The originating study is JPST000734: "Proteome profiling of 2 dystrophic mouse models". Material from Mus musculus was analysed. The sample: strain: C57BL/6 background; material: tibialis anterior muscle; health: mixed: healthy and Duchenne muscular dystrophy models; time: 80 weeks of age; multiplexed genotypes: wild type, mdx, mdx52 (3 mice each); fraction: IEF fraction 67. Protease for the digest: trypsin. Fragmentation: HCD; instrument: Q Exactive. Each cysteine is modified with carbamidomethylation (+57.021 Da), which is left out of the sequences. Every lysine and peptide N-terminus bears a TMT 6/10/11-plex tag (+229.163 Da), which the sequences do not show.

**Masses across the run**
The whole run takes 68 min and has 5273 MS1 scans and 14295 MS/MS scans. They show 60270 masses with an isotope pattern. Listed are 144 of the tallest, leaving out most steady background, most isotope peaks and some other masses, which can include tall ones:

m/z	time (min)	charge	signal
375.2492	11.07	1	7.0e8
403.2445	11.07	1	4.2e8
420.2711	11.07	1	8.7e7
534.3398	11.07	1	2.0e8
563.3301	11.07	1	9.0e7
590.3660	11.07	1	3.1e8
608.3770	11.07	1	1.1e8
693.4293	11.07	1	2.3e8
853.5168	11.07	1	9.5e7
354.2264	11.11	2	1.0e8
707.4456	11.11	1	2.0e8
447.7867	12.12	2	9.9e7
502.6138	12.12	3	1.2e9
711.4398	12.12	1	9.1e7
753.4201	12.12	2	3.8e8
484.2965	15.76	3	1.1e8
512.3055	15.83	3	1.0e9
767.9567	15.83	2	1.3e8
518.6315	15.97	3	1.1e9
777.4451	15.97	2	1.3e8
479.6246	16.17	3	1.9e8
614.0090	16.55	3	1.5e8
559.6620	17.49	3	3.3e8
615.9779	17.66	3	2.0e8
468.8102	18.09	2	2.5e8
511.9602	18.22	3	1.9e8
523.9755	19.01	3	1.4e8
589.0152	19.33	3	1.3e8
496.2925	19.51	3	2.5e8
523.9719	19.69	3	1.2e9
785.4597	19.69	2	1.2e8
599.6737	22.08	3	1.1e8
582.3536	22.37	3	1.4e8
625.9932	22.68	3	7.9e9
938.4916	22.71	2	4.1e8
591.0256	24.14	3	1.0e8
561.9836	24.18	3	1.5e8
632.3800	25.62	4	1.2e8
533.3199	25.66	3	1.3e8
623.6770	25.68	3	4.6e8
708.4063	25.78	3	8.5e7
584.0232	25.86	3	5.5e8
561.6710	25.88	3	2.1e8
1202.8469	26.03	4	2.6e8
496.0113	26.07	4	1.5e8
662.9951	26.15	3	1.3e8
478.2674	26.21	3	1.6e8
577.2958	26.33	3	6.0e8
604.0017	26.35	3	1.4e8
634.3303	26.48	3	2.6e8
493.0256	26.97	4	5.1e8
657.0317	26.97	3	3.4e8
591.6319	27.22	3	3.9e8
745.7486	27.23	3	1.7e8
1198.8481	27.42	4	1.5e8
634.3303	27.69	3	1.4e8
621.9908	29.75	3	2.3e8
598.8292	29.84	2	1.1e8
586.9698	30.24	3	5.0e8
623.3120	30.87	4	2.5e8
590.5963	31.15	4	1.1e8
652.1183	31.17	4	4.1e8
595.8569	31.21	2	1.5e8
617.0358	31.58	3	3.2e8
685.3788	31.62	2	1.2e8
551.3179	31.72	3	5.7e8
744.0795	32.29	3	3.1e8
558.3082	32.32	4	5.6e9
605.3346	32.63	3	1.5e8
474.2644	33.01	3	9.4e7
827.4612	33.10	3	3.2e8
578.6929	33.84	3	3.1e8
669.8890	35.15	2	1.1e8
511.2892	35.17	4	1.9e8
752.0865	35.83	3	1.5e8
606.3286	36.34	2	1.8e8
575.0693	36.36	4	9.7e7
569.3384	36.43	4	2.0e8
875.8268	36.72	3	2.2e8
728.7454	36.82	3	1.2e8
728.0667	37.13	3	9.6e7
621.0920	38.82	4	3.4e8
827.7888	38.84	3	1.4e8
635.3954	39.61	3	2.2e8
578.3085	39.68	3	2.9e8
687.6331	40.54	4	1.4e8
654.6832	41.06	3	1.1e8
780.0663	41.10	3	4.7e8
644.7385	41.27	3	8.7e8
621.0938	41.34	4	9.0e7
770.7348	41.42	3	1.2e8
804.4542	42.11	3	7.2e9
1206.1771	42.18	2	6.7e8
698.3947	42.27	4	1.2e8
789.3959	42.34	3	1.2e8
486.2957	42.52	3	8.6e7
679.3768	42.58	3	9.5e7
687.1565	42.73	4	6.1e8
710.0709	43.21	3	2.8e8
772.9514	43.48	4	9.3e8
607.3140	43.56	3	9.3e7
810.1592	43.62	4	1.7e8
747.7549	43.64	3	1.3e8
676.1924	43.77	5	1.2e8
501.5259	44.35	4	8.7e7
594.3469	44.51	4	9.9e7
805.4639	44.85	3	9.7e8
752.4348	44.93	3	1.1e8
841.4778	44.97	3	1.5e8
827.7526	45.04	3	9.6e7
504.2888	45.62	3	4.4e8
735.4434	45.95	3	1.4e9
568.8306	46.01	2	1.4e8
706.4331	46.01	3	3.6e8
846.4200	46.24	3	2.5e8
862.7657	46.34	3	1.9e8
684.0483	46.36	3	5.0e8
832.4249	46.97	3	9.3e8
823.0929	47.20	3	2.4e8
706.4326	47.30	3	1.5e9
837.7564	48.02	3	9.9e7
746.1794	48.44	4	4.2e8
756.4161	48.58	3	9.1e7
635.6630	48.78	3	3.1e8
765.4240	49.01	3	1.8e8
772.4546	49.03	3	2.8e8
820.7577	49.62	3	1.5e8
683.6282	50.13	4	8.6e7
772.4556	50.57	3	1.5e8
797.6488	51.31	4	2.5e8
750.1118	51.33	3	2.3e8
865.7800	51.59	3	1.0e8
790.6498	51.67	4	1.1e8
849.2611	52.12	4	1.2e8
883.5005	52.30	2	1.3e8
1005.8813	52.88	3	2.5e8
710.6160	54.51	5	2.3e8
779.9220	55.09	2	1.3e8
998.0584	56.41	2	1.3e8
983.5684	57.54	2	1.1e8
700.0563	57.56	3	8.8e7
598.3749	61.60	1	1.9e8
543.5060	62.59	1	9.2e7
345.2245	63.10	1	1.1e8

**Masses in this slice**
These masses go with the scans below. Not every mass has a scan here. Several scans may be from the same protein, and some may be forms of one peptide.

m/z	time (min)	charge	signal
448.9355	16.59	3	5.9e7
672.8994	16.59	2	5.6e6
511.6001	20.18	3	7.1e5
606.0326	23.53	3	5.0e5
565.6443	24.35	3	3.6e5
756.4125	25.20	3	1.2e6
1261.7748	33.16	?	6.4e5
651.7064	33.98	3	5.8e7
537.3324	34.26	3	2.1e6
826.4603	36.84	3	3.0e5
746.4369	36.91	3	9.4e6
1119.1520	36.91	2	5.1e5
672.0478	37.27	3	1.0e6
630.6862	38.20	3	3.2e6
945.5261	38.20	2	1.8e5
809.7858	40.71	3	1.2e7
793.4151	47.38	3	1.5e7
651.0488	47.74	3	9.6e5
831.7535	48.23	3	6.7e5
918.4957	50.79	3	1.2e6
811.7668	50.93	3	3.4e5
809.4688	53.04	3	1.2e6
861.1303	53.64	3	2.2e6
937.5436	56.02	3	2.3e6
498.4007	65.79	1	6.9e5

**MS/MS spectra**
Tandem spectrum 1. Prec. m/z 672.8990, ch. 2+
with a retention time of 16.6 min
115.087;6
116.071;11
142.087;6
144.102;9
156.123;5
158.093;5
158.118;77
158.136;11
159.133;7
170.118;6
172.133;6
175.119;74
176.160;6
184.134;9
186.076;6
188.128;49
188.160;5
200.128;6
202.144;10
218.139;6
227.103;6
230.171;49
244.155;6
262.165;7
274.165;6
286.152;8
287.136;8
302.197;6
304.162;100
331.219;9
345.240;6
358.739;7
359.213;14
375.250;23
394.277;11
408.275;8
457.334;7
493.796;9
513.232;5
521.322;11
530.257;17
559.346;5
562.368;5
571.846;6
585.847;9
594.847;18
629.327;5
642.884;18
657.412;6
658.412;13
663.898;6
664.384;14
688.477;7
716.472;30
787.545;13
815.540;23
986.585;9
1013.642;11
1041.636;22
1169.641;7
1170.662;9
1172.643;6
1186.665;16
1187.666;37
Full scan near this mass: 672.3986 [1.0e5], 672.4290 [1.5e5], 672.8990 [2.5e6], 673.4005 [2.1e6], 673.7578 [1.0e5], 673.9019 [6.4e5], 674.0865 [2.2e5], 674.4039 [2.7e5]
Candidate: EKVPEER
Probability correct: 98%
Competing matches: none
Source protein: Protein cordon-bleu (Cobl, Q5NBX1)
Ions assigned:
158.093 y1-NH3
175.119 y1
227.103 PE internal
230.171 whole tag
286.152 y2-H2O
287.136 y2-NH3
304.162 y2
331.219 a1
359.213 b1
457.334 KV internal
493.796 y6(2+)
513.232 y4-NH3
521.322 b5(2+)
530.257 y4
585.847 b6(2+)
629.327 y5
663.898 prec-H2O(2+)
664.384 prec-NH3(2+)
688.477 a2
716.472 b2
787.545 a3
815.540 b3
986.585 y6
1013.642 a5
1041.636 b5

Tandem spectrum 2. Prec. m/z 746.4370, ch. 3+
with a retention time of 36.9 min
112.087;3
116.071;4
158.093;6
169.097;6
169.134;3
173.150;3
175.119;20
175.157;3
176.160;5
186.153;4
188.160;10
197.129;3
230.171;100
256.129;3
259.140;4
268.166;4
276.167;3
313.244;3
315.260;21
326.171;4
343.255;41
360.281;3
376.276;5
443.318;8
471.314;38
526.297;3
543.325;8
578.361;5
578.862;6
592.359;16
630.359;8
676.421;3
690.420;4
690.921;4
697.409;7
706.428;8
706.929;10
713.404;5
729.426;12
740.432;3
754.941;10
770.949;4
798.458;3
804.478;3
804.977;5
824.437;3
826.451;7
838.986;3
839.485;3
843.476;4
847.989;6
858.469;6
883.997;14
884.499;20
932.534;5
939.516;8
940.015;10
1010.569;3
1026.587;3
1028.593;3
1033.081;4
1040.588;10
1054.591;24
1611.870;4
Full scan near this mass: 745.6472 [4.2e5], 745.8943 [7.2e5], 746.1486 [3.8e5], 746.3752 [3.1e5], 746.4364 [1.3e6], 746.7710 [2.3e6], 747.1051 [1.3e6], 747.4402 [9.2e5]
Candidate: IQPEEKPVEVSPAVTR
Probability correct: 99%
Competing matches: none
Source protein: Spartin (Spart, Q8R1X6)
Ions assigned:
112.087 imm. R-NH3
158.093 y1-NH3
169.097 PA internal
169.134 PV-CO internal
175.119 y1
197.129 PV internal
230.171 whole tag
256.129 SPA internal
259.140 y2-NH3
268.166 PAV internal
276.167 y2
315.260 a1
326.171 PVE internal
343.255 b1
443.318 a2
471.314 b2
526.297 y5-NH3
543.325 y5
592.359 b6(2+)
630.359 y6
690.420 b8(2+)
690.921 b8(2+) M+1
697.409 b4
706.428 y11(2+)
706.929 y11(2+) M+1
713.404 PEEK internal
729.426 y7
740.432 prec-H2O(3+)
754.941 b9(2+)
770.949 y12(2+)
798.458 a5
804.478 b10(2+)
804.977 b10(2+) M+1
826.451 b5
838.986 b11-H2O(2+)
839.485 b11-NH3(2+)
847.989 b11(2+)
858.469 y8
883.997 y14(2+)
884.499 y14(2+) M+1
1054.591 y10

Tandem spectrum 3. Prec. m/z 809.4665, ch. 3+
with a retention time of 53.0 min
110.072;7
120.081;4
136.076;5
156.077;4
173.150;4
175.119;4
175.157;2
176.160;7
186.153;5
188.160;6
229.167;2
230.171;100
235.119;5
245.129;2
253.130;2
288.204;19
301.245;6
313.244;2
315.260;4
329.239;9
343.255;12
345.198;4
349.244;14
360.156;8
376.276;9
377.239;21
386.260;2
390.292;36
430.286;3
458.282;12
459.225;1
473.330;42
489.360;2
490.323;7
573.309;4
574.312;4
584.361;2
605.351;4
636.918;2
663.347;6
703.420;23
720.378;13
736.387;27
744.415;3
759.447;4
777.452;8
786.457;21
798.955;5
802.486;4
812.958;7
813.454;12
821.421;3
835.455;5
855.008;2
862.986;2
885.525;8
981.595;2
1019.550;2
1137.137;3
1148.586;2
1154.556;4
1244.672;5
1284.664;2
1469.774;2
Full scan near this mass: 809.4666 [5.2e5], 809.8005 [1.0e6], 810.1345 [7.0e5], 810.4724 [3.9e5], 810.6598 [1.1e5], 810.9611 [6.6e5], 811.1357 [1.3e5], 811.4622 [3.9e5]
Candidate: no reliable match

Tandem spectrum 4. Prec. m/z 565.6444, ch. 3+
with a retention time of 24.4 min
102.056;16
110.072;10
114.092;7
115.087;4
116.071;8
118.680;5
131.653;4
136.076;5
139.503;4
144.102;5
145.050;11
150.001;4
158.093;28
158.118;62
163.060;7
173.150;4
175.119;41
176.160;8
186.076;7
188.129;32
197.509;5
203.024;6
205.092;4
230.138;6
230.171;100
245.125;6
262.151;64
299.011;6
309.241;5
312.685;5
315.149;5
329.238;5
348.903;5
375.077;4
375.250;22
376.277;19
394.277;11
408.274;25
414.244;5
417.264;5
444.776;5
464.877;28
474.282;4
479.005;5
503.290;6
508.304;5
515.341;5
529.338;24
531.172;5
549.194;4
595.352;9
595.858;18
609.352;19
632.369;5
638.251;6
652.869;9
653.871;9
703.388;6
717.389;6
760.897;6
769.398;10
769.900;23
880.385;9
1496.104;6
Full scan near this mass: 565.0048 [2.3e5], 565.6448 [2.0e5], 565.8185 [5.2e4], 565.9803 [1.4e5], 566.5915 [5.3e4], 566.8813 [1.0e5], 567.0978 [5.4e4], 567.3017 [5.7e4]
Candidate: VKELECSESR
Probability correct: 99%
Competing matches: none
Source protein: Filamin-A-interacting protein 1 (Filip1, Q9CS72)
Ions assigned:
102.056 imm. E
158.093 y1-NH3
175.119 y1
230.171 whole tag
245.125 y2-NH3
262.151 y2
329.238 b1
408.274 b3(2+)
529.338 b5(2+)
609.352 b6(2+)
638.251 y5
652.869 b7(2+)
717.389 b8(2+)
880.385 y7

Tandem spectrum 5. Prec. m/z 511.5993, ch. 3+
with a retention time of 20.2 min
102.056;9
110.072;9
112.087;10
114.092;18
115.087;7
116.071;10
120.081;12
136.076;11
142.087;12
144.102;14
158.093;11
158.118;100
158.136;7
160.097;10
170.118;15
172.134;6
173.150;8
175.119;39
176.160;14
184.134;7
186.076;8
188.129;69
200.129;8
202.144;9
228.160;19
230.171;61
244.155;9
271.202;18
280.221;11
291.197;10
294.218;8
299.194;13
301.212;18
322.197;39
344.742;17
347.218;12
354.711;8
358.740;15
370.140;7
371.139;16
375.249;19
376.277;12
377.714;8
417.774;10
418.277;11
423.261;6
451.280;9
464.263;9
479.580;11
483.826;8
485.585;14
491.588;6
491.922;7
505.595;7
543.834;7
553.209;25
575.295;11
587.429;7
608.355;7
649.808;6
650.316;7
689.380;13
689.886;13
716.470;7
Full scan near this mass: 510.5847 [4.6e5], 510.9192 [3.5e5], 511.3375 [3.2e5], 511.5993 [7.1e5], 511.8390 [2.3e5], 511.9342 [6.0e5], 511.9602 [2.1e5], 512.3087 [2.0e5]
Candidate: KEEGEAFAR + a calcium ion in place of two protons (+37.947 Da) (site open)
Probability correct: 40%
Competing matches: none
Source protein: Ras-related protein Rab-2A (Rab2a, P53994), if the peptide is right
Ions assigned:
102.056 imm. E
112.087 imm. R-NH3
120.081 imm. F
158.093 y1-NH3
175.119 y1
230.171 whole tag
294.218 b1(2+)
358.740 b2(2+)
464.263 y4
505.595 prec-H2O(3+)
575.295 y5-H2O
587.429 b1
716.470 b2

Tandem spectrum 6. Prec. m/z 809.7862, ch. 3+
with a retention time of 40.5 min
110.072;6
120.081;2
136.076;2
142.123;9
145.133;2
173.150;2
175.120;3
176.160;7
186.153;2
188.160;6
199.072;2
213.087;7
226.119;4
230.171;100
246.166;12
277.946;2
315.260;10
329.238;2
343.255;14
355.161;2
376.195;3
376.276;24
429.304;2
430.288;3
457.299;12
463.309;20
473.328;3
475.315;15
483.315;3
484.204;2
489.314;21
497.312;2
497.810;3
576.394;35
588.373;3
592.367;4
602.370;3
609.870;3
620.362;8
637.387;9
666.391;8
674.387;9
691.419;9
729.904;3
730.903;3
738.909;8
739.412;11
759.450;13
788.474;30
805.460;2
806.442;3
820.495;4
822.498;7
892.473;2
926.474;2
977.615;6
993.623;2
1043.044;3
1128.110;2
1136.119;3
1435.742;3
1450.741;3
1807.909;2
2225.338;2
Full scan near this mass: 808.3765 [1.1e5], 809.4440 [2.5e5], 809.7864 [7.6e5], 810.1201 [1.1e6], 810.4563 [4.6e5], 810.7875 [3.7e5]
Candidate: LNYKP(+15.99)QEEYPDLSK
Probability correct: 75%
Competing matches: none
Source protein: Creatine kinase M-type (Ckm, P07310), if the peptide is right
Ions assigned:
136.076 imm. Y
213.087 PD internal
230.171 whole tag
315.260 a1
343.255 b1
376.276 y1
429.304 a2
457.299 b2
463.309 y2
489.314 b4(2+)
576.394 y3
592.367 a3
609.870 b6(2+)
620.362 b3
674.387 b7(2+)
691.419 y4
729.904 b8-H2O(2+)
738.909 b8(2+)
739.412 b8(2+) M+1
788.474 y5
926.474 b11(2+)
977.615 b4
1043.044 y13(2+)
1450.741 y10

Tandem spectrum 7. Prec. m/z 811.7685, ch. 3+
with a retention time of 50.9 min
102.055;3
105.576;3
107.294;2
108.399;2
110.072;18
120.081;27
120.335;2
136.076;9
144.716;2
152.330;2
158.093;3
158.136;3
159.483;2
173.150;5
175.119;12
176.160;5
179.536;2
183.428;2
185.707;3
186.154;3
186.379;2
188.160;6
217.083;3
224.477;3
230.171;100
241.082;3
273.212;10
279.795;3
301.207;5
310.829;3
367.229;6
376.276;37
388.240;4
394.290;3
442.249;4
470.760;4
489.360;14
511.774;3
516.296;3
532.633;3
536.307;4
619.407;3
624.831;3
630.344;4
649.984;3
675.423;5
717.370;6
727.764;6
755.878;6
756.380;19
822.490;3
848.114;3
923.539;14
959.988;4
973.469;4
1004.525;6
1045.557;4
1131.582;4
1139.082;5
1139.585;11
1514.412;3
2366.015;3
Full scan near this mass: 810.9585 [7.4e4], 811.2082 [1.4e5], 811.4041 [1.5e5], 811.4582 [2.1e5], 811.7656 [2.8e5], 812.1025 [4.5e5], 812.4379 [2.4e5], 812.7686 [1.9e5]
Candidate: ASQNSFRVEFDTFGELK
Probability correct: 99%
Competing matches: none
Source protein: Fumarate hydratase, mitochondrial (Fh, P97807)
Ions assigned:
102.055 imm. E
120.081 imm. F
230.171 whole tag
273.212 a1
301.207 b1
376.276 y1
388.240 b2
489.360 y2
516.296 b3
624.831 b9(2+)
630.344 b4
675.423 y4
717.370 b5
755.878 b11(2+)
822.490 y5
923.539 y6

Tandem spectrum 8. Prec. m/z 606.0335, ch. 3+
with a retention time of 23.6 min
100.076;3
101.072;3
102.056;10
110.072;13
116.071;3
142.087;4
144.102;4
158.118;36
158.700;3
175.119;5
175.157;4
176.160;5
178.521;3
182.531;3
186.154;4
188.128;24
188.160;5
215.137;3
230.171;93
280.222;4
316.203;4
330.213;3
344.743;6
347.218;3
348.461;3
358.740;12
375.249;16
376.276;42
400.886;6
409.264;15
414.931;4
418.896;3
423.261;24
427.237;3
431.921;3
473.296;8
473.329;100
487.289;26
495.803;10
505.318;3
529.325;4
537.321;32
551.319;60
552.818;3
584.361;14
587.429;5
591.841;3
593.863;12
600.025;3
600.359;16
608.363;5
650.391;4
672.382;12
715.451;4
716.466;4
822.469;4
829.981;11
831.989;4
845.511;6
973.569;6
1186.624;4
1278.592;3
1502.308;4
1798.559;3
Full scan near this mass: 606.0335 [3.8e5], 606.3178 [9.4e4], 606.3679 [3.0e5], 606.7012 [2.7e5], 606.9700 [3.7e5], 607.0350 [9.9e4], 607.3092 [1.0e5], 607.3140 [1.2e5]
Candidate: KEEQQLEPK
Probability correct: 99%
Competing matches: none
Source protein: Stromal membrane-associated protein 1 (Smap1, Q91VZ6)
Ions assigned:
101.072 imm. Q
102.056 imm. E
230.171 whole tag
358.740 b2(2+)
376.276 y1
423.261 b3(2+)
473.329 y2
487.289 b4(2+)
551.319 b5(2+)
584.361 y3-H2O
587.429 b1
600.025 prec-H2O(3+)
600.359 prec-NH3(3+)
672.382 b7(2+)
715.451 y4
716.466 b2
845.511 b3
973.569 b4

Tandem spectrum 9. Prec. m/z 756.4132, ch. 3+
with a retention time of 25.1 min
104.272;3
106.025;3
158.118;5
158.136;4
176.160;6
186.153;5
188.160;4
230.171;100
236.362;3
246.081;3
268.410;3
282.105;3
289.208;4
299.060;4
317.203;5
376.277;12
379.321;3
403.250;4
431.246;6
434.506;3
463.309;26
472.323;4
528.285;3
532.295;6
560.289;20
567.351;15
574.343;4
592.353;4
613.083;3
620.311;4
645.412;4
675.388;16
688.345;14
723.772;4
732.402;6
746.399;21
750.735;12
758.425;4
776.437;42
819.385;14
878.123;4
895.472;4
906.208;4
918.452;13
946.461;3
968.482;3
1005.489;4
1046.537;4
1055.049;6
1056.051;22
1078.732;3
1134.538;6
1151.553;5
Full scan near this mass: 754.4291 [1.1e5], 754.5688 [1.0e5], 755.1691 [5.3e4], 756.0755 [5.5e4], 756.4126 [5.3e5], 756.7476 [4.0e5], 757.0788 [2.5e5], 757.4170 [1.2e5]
Candidate: SNEQMVSEKPSESK
Probability correct: 99%
Competing matches: none
Source protein: Calpastatin (Cast, P51125)
Ions assigned:
230.171 whole tag
289.208 a1
317.203 b1
376.277 y1
403.250 a2
431.246 b2
463.309 y2
532.295 a3
560.289 b3
567.351 y6(2+)
574.343 y3-H2O
592.353 y3
675.388 y8(2+)
688.345 b4
746.399 b9(2+)
750.735 prec-NH3(3+)
758.425 y5-H2O
776.437 y5
819.385 b5
918.452 b6
1005.489 b7
1134.538 b8

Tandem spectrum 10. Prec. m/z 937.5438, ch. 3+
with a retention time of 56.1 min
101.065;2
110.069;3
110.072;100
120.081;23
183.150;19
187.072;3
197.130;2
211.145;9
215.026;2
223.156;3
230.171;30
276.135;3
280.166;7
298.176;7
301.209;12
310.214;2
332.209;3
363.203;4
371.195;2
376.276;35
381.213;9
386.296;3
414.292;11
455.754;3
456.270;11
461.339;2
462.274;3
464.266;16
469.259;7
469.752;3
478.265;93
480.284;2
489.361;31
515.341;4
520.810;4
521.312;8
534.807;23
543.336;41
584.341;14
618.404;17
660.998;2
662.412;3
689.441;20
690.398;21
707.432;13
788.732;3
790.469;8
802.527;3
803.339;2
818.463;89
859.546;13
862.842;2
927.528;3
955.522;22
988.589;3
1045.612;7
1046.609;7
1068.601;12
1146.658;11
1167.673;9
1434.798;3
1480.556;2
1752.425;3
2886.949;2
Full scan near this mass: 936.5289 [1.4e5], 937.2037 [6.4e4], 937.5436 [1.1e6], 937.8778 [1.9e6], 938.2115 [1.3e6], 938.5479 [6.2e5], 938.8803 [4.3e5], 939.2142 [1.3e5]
Candidate: ALEFQHIVPISTVTGEGIAELK
Probability correct: 99%
Competing matches: none
Source protein: GTP-binding protein 10 (Gtpbp10, Q8K013)
Ions assigned:
110.072 imm. H
120.081 imm. F
183.150 PI-CO internal
187.072 GE internal
197.130 VP internal
211.145 PI internal
230.171 whole tag
276.135 FQ internal
280.166 PIS-H2O internal
298.176 PIS internal
301.209 b1
310.214 IVP internal
371.195 EGIA internal
376.276 y1
386.296 a2
414.292 b2
469.259 b6-H2O(2+)
469.752 b6-NH3(2+)
478.265 b6(2+)
489.361 y2
515.341 a3
534.807 b7(2+)
543.336 b3
584.341 b8(2+)
618.404 y3
662.412 a4
689.441 y4
690.398 b4
790.469 a5
802.527 y5
818.463 b5
859.546 y6
927.528 a6
955.522 b6
988.589 y7
1045.612 y8
1046.609 y8 M+1
1068.601 b7
1146.658 y9
1167.673 b8

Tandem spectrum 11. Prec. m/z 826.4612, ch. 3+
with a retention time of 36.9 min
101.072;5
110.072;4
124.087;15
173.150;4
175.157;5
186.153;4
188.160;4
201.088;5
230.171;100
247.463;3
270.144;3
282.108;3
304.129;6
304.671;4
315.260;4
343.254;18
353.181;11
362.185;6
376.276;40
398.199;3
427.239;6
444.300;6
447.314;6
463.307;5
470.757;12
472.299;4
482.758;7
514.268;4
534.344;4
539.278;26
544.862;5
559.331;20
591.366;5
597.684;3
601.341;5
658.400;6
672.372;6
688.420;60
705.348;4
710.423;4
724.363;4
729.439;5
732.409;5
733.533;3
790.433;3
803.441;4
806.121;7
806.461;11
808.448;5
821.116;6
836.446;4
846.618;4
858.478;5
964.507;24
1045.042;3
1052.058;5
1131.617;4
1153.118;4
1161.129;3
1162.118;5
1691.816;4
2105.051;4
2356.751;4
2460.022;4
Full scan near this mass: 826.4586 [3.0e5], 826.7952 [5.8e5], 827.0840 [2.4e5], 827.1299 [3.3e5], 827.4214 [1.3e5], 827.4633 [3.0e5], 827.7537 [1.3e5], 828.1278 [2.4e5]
Candidate: LTDVAEECQNNQLKK
Probability correct: 99%
Competing matches: none
Source protein: 1-phosphatidylinositol 4,5-bisphosphate phosphodiesterase beta-1 (Plcb1, Q9Z1B3)
Ions assigned:
101.072 imm. Q
230.171 whole tag
315.260 a1
343.254 b1
376.276 y1
444.300 b2
544.862 y5(2+)
559.331 b3
658.400 b4
729.439 b5
733.533 y2
846.618 y3
858.478 b6

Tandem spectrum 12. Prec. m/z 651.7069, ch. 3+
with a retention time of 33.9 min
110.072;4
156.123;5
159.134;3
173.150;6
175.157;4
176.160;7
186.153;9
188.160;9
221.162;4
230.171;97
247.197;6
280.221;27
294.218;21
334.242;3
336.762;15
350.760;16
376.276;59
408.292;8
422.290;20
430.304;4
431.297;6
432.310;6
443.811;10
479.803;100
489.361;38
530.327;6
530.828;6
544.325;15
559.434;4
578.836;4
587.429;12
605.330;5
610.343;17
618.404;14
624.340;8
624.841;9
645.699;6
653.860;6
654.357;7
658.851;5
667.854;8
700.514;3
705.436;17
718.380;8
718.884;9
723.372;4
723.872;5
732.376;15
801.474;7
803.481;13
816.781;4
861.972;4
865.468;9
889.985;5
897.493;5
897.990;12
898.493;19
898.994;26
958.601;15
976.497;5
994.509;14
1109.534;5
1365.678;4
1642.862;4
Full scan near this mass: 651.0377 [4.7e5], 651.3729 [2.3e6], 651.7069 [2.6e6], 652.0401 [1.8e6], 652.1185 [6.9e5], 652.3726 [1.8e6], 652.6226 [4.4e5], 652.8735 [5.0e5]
Candidate: KLQ(+0.98)EEEHHSK
Probability correct: 60%
Competing matches: KLEDECTELK as its M+1 isotope 15%
Source protein: Filamin-A-interacting protein 1 (Filip1, Q9CS72), if the peptide is right
Ions assigned (first sequence):
110.072 imm. H
230.171 whole tag
294.218 b1(2+)
350.760 b2(2+)
376.276 y1
479.803 b4(2+)
544.325 b5(2+)
559.434 a1
587.429 b1
645.699 prec-H2O(3+)
700.514 b2
958.601 b4

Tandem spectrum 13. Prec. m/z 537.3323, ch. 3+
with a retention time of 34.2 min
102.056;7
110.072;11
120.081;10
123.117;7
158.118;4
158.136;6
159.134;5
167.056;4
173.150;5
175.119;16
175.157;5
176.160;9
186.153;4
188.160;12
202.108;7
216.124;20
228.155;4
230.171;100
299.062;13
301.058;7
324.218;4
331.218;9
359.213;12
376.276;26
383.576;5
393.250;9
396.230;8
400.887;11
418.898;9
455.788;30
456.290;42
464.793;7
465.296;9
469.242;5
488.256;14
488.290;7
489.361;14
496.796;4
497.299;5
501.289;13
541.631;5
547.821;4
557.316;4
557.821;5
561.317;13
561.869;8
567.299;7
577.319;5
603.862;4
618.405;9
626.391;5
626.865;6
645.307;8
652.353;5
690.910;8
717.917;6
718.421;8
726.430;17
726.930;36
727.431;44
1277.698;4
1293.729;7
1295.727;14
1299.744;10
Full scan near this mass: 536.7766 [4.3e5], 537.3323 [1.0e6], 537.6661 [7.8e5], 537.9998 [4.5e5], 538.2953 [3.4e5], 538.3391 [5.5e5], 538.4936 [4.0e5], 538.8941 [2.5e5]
Candidate: EEFKELK
Probability correct: 98%
Competing matches: none
Source protein: Prelamin-A/C (Lmna, P48678)
Ions assigned:
102.056 imm. E
120.081 imm. F
230.171 whole tag
331.218 a1
359.213 b1
376.276 y1
488.256 b2
489.361 y2
496.796 b4(2+)
561.317 b5(2+)
561.869 y5(2+)
618.405 y3
626.391 y6(2+)

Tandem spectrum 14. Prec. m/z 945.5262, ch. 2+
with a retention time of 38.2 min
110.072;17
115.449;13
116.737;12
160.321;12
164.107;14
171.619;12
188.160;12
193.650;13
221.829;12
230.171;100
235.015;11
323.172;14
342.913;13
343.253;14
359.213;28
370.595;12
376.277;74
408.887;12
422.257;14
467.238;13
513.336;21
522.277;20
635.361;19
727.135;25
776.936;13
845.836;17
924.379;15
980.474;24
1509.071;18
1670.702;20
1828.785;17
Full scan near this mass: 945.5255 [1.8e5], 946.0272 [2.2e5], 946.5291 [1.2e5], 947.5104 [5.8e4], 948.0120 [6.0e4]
Candidate: EYLSEEVQAVHK
Probability correct: 99%
Competing matches: none
Source protein: Ubiquitin carboxyl-terminal hydrolase 39 (Usp39, Q3TIX9)
Ions assigned:
110.072 imm. H
230.171 whole tag
359.213 b1
376.277 y1
513.336 y2
522.277 b2
635.361 b3
980.474 b6

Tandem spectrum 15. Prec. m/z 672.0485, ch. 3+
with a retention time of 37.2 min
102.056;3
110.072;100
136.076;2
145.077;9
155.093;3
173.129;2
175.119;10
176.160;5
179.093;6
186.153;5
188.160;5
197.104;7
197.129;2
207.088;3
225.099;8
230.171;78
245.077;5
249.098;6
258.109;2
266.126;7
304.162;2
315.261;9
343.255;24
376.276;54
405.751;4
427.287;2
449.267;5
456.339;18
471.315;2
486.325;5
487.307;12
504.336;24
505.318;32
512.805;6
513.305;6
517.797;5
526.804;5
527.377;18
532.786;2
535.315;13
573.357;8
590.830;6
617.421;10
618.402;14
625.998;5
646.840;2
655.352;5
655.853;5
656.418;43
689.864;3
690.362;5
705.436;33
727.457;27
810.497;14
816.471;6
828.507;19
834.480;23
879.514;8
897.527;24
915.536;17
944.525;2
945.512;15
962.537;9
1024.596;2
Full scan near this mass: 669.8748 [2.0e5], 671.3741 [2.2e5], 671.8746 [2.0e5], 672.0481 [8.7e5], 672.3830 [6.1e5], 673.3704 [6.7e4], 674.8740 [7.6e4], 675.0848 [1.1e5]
Candidate: LLAEATSHQESIEK
Probability correct: 99%
Competing matches: none
Source protein: Nesprin-1 (Syne1, Q6ZWR6)
Ions assigned:
102.056 imm. E
110.072 imm. H
197.104 SH-CO internal
207.088 SH-H2O internal
225.099 SH internal
230.171 whole tag
258.109 QE internal
266.126 HQ internal
315.261 a1
343.255 b1
376.276 y1
456.339 b2
487.307 y2-H2O
505.318 y2
517.797 b8-H2O(2+)
526.804 b8(2+)
527.377 b3
590.830 b9(2+)
618.402 y3
646.840 b10-NH3(2+)
655.352 b10(2+)
655.853 b10(2+) M+1
656.418 b4
689.864 b11-H2O(2+)
705.436 y4
727.457 b5
810.497 b6-H2O
816.471 y5-H2O
828.507 b6
834.480 y5
897.527 b7-H2O
915.536 b7
944.525 y6-H2O
945.512 y6-NH3
962.537 y6

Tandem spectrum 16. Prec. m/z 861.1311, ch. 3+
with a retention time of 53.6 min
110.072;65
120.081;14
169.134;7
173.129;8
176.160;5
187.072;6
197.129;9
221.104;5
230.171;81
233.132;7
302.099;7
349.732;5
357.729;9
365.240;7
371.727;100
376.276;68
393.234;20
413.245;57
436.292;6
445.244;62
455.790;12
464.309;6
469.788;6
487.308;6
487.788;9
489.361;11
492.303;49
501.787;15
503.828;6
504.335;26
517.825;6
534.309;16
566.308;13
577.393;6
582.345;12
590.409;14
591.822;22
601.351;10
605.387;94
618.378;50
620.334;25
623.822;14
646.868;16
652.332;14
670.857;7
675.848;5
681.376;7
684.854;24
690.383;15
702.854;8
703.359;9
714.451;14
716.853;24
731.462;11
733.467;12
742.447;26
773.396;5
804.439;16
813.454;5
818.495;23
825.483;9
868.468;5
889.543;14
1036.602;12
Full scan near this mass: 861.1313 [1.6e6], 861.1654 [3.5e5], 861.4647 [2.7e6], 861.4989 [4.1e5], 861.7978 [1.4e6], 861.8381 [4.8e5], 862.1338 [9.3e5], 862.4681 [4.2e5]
Candidate: YVLHM(+15.99)IEDGEIFASINQK
Probability correct: 99%
Competing matches: none
Source protein: COP9 signalosome complex subunit 3 (Cops3, O88543)
Ions assigned:
110.072 imm. H
120.081 imm. F
187.072 GE internal
230.171 whole tag
302.099 EDG internal
365.240 a1
371.727 b4(2+)
376.276 y1
393.234 b1
445.244 b5(2+)
464.309 a2
487.308 y2-NH3
492.303 b2
501.787 b6(2+)
504.335 y2
566.308 b7(2+)
577.393 a3
601.351 y3-NH3
605.387 b3
618.378 y3
623.822 b8(2+)
652.332 b9(2+)
714.451 a4
716.853 b10(2+)
731.462 y4
742.447 b4
773.396 b11(2+)
818.495 y5
825.483 b5-CH4SO
1036.602 y7

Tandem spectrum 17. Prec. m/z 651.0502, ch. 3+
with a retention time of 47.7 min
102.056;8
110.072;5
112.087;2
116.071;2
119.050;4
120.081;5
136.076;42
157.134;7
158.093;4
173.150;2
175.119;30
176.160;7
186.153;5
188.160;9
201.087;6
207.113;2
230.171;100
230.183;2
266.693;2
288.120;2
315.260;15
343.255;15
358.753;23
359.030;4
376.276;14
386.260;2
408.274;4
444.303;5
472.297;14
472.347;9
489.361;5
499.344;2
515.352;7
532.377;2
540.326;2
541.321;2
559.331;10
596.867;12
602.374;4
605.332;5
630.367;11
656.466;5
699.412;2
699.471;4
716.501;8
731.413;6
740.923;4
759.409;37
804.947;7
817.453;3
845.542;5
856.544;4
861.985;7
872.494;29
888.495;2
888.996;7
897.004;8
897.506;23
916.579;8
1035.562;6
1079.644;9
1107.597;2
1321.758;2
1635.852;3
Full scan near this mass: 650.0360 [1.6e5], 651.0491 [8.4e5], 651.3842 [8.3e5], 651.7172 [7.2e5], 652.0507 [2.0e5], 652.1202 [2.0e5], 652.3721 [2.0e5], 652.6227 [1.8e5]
Candidate: LESAELYAEAIKR
Probability correct: 99%
Competing matches: none
Source protein: Large ribosomal subunit protein mL40 (Mrpl40, Q9Z2Q5)
Ions assigned:
102.056 imm. E
112.087 imm. R-NH3
136.076 imm. Y
158.093 y1-NH3
175.119 y1
201.087 AE internal
230.171 whole tag
266.693 y2(2+)
288.120 ESA internal
315.260 a1
343.255 b1
358.753 y4(2+)
444.303 a2
472.297 b2
515.352 y2-NH3
532.377 y2
540.326 y7(2+)
541.321 b3-H2O
559.331 b3
596.867 y8(2+)
602.374 a4
630.367 b4
699.471 y4-NH3
716.501 y4
731.413 y11-H2O(2+)
759.409 b5
804.947 y12(2+)
845.542 y5
872.494 b6
916.579 y6
1035.562 b7
1079.644 y7

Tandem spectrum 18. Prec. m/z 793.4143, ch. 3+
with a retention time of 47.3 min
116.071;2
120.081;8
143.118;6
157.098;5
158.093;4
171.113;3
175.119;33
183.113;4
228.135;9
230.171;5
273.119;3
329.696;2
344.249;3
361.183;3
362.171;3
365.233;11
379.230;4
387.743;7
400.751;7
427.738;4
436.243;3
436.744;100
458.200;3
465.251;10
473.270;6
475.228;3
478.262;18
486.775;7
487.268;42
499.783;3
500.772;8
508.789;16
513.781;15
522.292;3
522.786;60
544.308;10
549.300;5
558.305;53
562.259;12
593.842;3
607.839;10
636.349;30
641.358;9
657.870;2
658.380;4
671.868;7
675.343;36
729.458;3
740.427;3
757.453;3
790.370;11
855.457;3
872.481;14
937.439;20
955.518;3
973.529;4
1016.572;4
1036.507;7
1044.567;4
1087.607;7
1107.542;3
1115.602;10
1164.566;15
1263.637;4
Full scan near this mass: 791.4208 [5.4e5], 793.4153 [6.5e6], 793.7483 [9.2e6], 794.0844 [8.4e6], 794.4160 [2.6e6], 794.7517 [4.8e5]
Candidate: RGTGGVDTAAVGAVFDISNADR
Probability correct: 99%
Competing matches: none
Source protein: Creatine kinase M-type (Ckm, P07310)
Ions assigned:
120.081 imm. F
143.118 AV-CO internal
157.098 GV internal
158.093 y1-NH3
171.113 AV internal
175.119 y1
228.135 AVG internal
230.171 whole tag
273.119 y2-NH3
329.696 b5(2+)
361.183 y3
362.171 VFD internal
379.230 b6(2+)
427.738 b7-H2O(2+)
436.744 b7(2+)
458.200 y4-NH3
475.228 y4
478.262 b8-H2O(2+)
487.268 b8(2+)
513.781 b9-H2O(2+)
522.786 b9(2+)
549.300 b10-H2O(2+)
558.305 b10(2+)
562.259 y5
607.839 b11(2+)
636.349 b12(2+)
641.358 b5-NH3
658.380 b5
671.868 b13(2+)
675.343 y6
729.458 a6
740.427 b6-NH3
757.453 b6
790.370 y7
855.457 b7-NH3
872.481 b7
937.439 y8
955.518 b8-H2O
973.529 b8
1016.572 a9
1036.507 y9
1044.567 b9
1087.607 a10
1107.542 y10
1115.602 b10
1164.566 y11
1263.637 y12

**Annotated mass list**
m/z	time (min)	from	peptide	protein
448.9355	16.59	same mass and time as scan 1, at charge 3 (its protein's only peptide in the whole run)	EKVPEER	Cobl (rests on one peptide)
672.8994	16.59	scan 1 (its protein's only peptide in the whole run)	EKVPEER	Cobl (rests on one peptide)
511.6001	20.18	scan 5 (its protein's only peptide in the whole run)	KEEGEAFAR and a calcium ion in place of two protons (+37.947 Da), position not fixed by the fragments (only a guess)	Rab2a, if the peptide is right (rests on one peptide)
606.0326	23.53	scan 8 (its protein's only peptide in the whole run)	KEEQQLEPK	Smap1 (rests on one peptide)
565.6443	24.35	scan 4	VKELECSESR	Filip1
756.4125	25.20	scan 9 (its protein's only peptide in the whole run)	SNEQMVSEKPSESK	Cast (rests on one peptide)
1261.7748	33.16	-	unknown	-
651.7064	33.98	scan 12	KLQ(+0.98)EEEHHSK (uncertain)	Filip1, if the peptide is right
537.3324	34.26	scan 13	EEFKELK	Lmna
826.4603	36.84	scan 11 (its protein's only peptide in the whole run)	LTDVAEECQNNQLKK	Plcb1 (rests on one peptide)
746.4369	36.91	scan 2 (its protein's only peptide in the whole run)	IQPEEKPVEVSPAVTR	Spart (rests on one peptide)
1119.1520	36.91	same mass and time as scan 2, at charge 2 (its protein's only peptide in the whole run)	IQPEEKPVEVSPAVTR	Spart (rests on one peptide)
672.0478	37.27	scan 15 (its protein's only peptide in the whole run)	LLAEATSHQESIEK	Syne1 (rests on one peptide)
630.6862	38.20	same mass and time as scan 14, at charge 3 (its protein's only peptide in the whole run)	EYLSEEVQAVHK	Usp39 (rests on one peptide)
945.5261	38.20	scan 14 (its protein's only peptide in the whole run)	EYLSEEVQAVHK	Usp39 (rests on one peptide)
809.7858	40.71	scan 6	LNYKP(+15.99)QEEYPDLSK (uncertain)	Ckm, if the peptide is right
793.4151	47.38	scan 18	RGTGGVDTAAVGAVFDISNADR	Ckm
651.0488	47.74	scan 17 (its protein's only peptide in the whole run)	LESAELYAEAIKR	Mrpl40 (rests on one peptide)
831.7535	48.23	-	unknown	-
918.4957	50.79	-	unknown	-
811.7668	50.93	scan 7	ASQNSFRVEFDTFGELK	Fh
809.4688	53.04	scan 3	unknown	-
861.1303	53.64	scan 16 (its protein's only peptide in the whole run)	YVLHM(+15.99)IEDGEIFASINQK	Cops3 (rests on one peptide)
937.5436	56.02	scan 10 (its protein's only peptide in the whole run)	ALEFQHIVPISTVTGEGIAELK	Gtpbp10 (rests on one peptide)
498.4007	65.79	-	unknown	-